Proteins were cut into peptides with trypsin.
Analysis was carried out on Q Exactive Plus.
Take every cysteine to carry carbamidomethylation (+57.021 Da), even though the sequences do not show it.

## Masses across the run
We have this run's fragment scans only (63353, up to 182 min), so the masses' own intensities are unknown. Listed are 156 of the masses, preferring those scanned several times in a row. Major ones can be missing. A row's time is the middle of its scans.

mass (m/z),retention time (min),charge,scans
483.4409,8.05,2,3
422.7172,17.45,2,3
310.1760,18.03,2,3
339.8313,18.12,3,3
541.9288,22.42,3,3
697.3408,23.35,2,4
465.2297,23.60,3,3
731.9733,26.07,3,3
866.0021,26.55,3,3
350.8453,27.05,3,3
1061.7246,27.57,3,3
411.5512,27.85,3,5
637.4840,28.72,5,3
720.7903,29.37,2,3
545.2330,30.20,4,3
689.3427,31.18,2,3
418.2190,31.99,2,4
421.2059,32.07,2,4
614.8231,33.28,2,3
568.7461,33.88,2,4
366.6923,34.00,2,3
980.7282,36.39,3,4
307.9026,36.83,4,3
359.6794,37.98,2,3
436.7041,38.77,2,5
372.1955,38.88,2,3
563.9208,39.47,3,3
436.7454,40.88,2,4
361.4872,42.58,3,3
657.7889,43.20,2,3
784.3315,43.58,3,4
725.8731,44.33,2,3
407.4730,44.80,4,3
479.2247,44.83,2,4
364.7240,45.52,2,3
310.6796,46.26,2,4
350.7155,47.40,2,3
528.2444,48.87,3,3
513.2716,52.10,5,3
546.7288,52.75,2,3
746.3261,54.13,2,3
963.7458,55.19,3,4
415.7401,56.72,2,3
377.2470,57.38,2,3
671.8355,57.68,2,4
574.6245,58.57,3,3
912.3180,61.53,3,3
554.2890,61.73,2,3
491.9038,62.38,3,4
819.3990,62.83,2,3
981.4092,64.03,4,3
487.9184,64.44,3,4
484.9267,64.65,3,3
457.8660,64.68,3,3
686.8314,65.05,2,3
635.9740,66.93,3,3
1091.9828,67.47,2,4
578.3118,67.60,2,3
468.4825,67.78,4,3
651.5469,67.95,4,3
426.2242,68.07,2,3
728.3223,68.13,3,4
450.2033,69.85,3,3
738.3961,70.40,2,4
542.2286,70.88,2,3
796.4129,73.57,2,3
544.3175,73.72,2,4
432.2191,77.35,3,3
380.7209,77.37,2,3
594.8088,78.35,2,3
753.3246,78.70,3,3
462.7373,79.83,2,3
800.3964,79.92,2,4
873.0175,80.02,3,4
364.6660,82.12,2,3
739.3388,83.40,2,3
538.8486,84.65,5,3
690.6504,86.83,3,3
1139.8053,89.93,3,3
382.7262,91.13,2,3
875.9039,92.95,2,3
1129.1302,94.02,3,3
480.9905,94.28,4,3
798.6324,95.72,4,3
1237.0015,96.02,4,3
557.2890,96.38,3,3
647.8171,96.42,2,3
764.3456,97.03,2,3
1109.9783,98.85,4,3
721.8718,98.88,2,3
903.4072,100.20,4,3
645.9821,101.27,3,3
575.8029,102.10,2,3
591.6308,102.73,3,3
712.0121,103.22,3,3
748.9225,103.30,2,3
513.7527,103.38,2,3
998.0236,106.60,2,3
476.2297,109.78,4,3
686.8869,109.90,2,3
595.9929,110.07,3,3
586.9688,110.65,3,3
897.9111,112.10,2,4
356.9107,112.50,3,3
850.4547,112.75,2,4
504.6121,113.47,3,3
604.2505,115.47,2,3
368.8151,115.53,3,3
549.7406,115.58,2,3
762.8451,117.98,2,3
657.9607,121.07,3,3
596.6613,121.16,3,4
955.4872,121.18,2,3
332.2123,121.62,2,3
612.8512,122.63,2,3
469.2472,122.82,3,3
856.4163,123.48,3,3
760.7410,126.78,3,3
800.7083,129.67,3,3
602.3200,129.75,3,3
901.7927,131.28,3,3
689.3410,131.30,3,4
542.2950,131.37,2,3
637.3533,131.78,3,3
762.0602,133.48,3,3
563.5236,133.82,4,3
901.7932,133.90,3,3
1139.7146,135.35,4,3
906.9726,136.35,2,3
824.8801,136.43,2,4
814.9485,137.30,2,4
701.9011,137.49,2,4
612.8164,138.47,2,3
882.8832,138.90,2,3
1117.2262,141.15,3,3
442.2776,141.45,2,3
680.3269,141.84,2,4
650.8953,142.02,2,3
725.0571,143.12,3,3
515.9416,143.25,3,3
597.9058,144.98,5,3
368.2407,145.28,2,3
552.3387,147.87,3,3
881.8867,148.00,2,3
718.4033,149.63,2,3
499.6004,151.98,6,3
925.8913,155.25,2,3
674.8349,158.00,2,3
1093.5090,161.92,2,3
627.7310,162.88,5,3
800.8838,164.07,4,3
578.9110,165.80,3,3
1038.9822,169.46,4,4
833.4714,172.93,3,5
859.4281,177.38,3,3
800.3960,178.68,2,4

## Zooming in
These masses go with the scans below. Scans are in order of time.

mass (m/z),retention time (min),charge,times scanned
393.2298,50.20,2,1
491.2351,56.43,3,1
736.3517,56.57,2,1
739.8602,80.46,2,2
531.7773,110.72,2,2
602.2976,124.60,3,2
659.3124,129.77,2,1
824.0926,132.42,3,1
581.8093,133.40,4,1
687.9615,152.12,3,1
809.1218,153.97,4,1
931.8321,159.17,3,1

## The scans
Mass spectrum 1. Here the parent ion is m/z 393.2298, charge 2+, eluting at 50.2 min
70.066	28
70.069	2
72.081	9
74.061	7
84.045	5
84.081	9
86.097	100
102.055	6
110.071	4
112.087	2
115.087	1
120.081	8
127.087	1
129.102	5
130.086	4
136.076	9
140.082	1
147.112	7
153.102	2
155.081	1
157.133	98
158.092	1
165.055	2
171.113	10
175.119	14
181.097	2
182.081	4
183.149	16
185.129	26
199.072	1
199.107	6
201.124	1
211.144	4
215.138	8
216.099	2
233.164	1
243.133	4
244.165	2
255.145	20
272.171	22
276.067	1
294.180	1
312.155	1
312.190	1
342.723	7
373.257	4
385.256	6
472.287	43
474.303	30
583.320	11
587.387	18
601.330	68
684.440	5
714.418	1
Proposed sequence: ALESIPR
ID confidence: confident, 99%
Peaks accounted for: 70.066: imm(P) | 84.045: imm(E-H2O) | 86.097: imm(L/I) | 102.055: imm(E) | 112.087: imm(R-NH3) | 157.133: a2 | 158.092: y1-NH3 | 175.119: y1 | 183.149: int IP-CO | 185.129: b2 | 201.124: int SI | 211.144: int IP | 215.138: int LE-CO | 243.133: int LE | 255.145: y2-NH3 | 272.171: y2 | 385.256: y3 | 472.287: y4 | 583.320: y5-H2O | 601.330: y5 | 714.418: y6
Likely interfering peptide: TPITVVR [z=2] - 199.107: b2 | 312.190: b3 | 373.257: y3 | 474.303: y4 | 587.387: y5 | 684.440: y6

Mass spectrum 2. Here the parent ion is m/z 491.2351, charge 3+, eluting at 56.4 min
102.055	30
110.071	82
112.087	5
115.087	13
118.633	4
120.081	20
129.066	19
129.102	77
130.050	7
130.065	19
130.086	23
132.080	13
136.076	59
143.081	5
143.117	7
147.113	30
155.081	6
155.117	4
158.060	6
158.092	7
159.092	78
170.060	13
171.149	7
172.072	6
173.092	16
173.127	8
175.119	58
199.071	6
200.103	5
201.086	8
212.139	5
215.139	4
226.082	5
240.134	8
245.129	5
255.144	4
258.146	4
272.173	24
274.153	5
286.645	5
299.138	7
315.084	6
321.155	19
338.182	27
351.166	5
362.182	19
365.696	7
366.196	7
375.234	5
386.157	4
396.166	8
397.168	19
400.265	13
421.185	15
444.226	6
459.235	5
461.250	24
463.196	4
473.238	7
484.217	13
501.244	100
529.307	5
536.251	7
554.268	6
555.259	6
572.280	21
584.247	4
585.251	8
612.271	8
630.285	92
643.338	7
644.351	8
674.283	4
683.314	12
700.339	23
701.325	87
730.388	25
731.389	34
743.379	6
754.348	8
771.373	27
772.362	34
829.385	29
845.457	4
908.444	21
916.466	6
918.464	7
Proposed sequence: KWEQAGAAEYYR
ID confidence: confident, 99%
Peaks accounted for: 102.055: imm(E) | 112.087: imm(R-NH3) | 115.087: int AA-CO | 129.066: int AG | 136.076: imm(Y) | 143.081: int AA | 158.092: b2²⁺ | 159.092: imm(W) | 173.092: int AE-CO | 175.119: y1 | 200.103: int QA | 201.086: int AE | 286.645: b4²⁺ | 321.155: y2-NH3 | 338.182: y2 | 351.166: y5²⁺ | 444.226: b3 | 484.217: y3-NH3 | 501.244: y3 | 554.268: b4-H2O | 555.259: b4-NH3 | 572.280: b4 | 612.271: y4-H2O | 630.285: y4 | 683.314: b6-NH3 | 700.339: b6 | 701.325: y5 | 743.379: a7 | 754.348: b7-NH3 | 771.373: b7 | 772.362: y6 | 829.385: y7

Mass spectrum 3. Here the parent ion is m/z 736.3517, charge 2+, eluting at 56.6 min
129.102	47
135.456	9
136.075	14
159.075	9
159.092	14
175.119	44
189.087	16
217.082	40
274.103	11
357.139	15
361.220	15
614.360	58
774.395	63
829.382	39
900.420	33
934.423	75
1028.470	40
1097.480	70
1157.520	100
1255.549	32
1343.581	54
Proposed sequence: KWEQAGAAEYYR
ID confidence: confident, 99%
Peaks accounted for: 136.075: imm(Y) | 159.092: imm(W) | 175.119: y1 | 829.382: y7 | 900.420: y8 | 1028.470: y9 | 1157.520: y10

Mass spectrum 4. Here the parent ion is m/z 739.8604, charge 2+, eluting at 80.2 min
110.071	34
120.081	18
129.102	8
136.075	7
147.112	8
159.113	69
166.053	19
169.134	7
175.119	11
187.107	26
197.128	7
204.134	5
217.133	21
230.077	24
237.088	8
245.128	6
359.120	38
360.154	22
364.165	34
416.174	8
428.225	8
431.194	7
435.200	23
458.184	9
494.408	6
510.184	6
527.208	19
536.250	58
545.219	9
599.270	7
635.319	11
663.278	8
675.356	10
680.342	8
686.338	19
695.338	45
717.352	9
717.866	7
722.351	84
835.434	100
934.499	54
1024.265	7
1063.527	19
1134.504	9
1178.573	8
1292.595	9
Proposed sequence: SVNDEVLSVTACGK
ID confidence: confident, 99%
Peaks accounted for: 129.102: y1-H2O | 147.112: y1 | 159.113: a2 | 187.107: b2 | 204.134: y2 | 230.077: int ND | 359.120: int NDE | 364.165: y3 | 416.174: b4 | 435.200: y4 | 458.184: int VNDE | 527.208: b5-H2O | 536.250: y5 | 545.219: b5 | 635.319: y6 | 722.351: y7 | 835.434: y8 | 934.499: y9 | 1178.573: y11 | 1292.595: y12

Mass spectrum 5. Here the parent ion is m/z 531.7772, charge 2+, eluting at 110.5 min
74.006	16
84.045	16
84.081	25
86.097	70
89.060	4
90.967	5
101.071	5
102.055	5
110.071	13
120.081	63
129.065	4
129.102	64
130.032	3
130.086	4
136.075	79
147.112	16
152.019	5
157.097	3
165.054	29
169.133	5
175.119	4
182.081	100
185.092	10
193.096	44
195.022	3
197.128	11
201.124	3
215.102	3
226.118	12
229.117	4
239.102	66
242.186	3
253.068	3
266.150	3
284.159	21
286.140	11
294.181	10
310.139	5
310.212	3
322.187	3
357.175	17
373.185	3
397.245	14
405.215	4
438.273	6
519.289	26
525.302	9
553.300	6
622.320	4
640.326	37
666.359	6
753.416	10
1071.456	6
Proposed sequence: SPVLQDIAGY
ID confidence: confident, 99%
Peaks accounted for: 84.045: imm(Q-NH3) | 86.097: imm(L/I) | 101.071: imm(Q) | 129.065: int AG | 136.075: imm(Y) | 157.097: a2 | 169.133: int PV-CO | 182.081: y1 | 185.092: b2 | 197.128: int PV | 201.124: int DI-CO | 229.117: int DI | 239.102: y2 | 266.150: b3-H2O | 284.159: b3 | 310.139: y3 | 310.212: int PVL | 357.175: int LQD | 397.245: b4 | 405.215: y4-H2O | 438.273: int PVLQ | 525.302: b5 | 553.300: int PVLQD | 622.320: b6-H2O | 640.326: b6 | 753.416: b7

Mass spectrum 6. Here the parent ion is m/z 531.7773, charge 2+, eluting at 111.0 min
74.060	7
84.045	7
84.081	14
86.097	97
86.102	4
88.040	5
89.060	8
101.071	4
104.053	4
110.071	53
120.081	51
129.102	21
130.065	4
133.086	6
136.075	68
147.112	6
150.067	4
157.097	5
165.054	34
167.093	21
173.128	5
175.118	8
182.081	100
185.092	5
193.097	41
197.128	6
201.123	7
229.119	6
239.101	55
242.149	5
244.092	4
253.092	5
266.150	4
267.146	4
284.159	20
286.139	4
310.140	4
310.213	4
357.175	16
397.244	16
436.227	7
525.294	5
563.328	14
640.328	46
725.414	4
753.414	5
The same precursor as scan 5. Recurring here: that scan's b2, b3, b4, b6, b7, y1, y2 and y3.
Proposed sequence: SPVLQDIAGY
ID confidence: confident, 99%
Peaks accounted for: 84.045: imm(Q-NH3) | 86.097: imm(L/I) | 88.040: imm(D) | 101.071: imm(Q) | 136.075: imm(Y) | 157.097: a2 | 182.081: y1 | 185.092: b2 | 197.128: int PV | 201.123: int DI-CO | 229.119: int DI | 239.101: y2 | 242.149: int LQ | 244.092: int QD | 266.150: b3-H2O | 284.159: b3 | 310.140: y3 | 310.213: int PVL | 357.175: int LQD | 397.244: b4 | 640.328: b6 | 725.414: a7 | 753.414: b7

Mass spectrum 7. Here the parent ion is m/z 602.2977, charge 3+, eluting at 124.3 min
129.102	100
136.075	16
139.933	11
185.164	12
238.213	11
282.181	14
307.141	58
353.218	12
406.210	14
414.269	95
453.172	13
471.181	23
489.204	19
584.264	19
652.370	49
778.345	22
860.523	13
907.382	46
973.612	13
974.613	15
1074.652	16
Proposed sequence: LPAIAADFVEDQEVCK
ID confidence: probable, 90%
Peaks accounted for: 129.102: y1-H2O | 282.181: b3 | 307.141: y2 | 353.218: int PAIA | 406.210: y3 | 652.370: b7 | 778.345: y6 | 907.382: y7

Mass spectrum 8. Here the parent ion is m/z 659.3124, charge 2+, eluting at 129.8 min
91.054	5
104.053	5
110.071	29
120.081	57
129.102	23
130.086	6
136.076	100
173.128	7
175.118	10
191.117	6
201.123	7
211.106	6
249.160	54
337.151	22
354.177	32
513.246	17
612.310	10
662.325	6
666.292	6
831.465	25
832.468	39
Proposed sequence: no reliable match

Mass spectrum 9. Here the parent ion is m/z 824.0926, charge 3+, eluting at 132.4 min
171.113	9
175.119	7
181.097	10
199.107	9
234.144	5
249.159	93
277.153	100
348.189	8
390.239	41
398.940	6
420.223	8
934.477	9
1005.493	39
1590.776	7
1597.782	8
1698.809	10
Proposed sequence: IYLAPTLTASNYLDRTEQWSK
ID confidence: probable, 90%
Peaks accounted for: 171.113: int PT-CO | 181.097: int PT-H2O | 199.107: int PT | 234.144: y2 | 249.159: a2 | 277.153: b2 | 348.189: int YLA | 390.239: b3 | 420.223: y3 | 934.477: y7 | 1005.493: y17²⁺ | 1597.782: y13 | 1698.809: y14

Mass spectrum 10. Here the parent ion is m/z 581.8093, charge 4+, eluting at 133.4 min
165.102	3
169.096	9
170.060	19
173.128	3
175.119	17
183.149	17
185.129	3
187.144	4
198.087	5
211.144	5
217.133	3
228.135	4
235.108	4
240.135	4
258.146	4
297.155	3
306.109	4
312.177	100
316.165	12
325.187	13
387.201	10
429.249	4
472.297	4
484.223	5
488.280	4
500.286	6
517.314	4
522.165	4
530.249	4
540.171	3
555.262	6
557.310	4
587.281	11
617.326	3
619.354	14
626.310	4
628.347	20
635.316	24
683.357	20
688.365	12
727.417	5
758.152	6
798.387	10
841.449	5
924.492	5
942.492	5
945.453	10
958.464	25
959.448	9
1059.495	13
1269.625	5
Proposed sequence: APFALQVNTLPLNFDKAGDHR
ID confidence: confident, 99%
Peaks accounted for: 169.096: b2 | 175.119: y1 | 183.149: int LP-CO | 185.129: int AL | 211.144: int LP | 228.135: int QV | 312.177: y2 | 316.165: b3 | 325.187: int PLN | 387.201: b4 | 429.249: int PFAL | 484.223: y4 | 500.286: b5 | 530.249: y9²⁺ | 555.262: y5 | 557.310: int PFALQ | 587.281: int PLNFD | 626.310: y11-H2O²⁺ | 628.347: b6 | 635.316: y11²⁺ | 683.357: y6 | 727.417: b7 | 798.387: y7 | 841.449: b8 | 924.492: b9-H2O | 942.492: b9 | 945.453: y8 | 1059.495: y9 | 1269.625: y11

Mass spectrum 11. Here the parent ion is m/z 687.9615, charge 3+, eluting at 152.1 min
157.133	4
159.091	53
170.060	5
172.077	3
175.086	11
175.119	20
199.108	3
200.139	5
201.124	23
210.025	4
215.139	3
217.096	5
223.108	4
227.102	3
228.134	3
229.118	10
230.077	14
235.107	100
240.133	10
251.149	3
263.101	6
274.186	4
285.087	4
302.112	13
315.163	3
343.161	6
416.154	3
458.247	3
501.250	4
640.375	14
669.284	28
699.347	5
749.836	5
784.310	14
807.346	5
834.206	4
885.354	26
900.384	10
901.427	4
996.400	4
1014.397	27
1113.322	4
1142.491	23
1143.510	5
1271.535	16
Proposed sequence: no reliable match

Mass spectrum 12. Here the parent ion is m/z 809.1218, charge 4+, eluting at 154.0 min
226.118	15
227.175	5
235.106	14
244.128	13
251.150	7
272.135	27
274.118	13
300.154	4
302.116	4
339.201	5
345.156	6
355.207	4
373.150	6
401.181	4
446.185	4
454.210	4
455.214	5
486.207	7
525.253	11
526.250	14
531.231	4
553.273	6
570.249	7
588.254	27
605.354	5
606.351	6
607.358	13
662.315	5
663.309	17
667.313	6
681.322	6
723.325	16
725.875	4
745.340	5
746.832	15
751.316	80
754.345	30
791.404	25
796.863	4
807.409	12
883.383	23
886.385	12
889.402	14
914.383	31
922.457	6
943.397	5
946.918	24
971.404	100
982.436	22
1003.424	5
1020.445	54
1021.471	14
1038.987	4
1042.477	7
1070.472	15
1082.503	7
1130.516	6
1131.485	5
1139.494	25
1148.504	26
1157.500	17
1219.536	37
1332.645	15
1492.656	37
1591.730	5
Proposed sequence: RN(+0.98)GMAGYYGVSLADWVCLAQHESNYNTR
ID confidence: confident, 98%
Peaks accounted for: 226.118: int GVS-H2O | 244.128: int GVS | 272.135: b2 | 274.118: int DW-CO | 300.154: int LAD | 302.116: int DW | 345.156: int CLA | 373.150: int ADW | 401.181: int DWV | 446.185: int WVC | 486.207: b9²⁺ | 531.231: b5 | 553.273: y4 | 570.249: b6-H2O | 588.254: b6 | 662.315: b13-H2O²⁺ | 667.313: y5 | 723.325: a7 | 746.832: y12²⁺ | 751.316: b7 | 754.345: y6 | 883.383: y7 | 886.385: a8 | 889.402: y14²⁺ | 914.383: b8 | 946.918: y15²⁺ | 971.404: b9 | 982.436: y16²⁺ | 1003.424: y8-NH3 | 1020.445: y8 | 1038.987: y17²⁺ | 1042.477: a10 | 1070.472: b10 | 1082.503: y18²⁺ | 1131.485: y9-NH3 | 1139.494: b11-H2O | 1148.504: y9 | 1157.500: b11 | 1219.536: y10 | 1492.656: y12 | 1591.730: y13

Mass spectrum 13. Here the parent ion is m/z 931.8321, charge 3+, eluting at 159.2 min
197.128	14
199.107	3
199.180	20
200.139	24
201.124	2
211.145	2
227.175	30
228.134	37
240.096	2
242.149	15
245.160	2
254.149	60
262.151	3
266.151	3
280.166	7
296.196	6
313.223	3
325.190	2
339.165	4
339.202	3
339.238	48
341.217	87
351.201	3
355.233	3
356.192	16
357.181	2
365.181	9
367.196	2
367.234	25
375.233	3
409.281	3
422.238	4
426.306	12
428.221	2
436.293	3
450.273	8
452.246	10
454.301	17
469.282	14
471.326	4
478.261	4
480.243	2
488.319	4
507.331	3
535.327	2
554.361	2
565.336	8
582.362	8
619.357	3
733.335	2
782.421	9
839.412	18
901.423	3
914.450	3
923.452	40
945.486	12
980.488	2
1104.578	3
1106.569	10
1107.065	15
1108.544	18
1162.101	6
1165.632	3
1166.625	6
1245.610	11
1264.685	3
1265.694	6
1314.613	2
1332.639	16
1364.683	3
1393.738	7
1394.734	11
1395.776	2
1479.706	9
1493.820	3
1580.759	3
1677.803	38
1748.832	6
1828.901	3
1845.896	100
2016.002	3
Proposed sequence: ILNLQPVGIPAPTFSHYYYMIISR
ID confidence: confident, 99%
Peaks accounted for: 197.128: int PV | 199.107: int PT | 199.180: a2 | 200.139: int LN-CO | 201.124: int IS | 211.145: int IP | 227.175: b2 | 228.134: int LN | 242.149: int LQ | 254.149: int PVG | 262.151: y2 | 266.151: int PAP | 313.223: a3 | 339.202: int LQP | 341.217: b3 | 356.192: int NLQ | 367.196: int PAPT | 367.234: int PVGI | 375.233: y3 | 426.306: a4 | 436.293: b4-H2O | 454.301: b4 | 488.319: y4 | 554.361: a5 | 565.336: b5-NH3 | 582.362: b5 | 619.357: y5 | 733.335: int PTFSHY | 782.421: y6 | 839.412: y13²⁺ | 914.450: y15-H2O²⁺ | 923.452: y15²⁺ | 945.486: y7 | 1106.569: y19²⁺ | 1107.065: y19²⁺ iso1 | 1108.544: y8 | 1245.610: y9 | 1332.639: y10 | 1479.706: y11 | 1580.759: y12 | 1677.803: y13 | 1748.832: y14 | 1845.896: y15 | 2016.002: y17

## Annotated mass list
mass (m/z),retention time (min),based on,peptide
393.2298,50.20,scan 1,ALESIPR
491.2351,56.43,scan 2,KWEQAGAAEYYR
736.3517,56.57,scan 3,KWEQAGAAEYYR
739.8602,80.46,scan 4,SVNDEVLSVTACGK
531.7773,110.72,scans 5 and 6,SPVLQDIAGY
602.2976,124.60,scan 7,LPAIAADFVEDQEVCK
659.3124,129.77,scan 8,no label
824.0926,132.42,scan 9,IYLAPTLTASNYLDRTEQWSK
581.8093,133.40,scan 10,APFALQVNTLPLNFDKAGDHR
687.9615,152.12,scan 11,no label
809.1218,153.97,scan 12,RN(+0.98)GMAGYYGVSLADWVCLAQHESNYNTR
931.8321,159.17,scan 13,ILNLQPVGIPAPTFSHYYYMIISR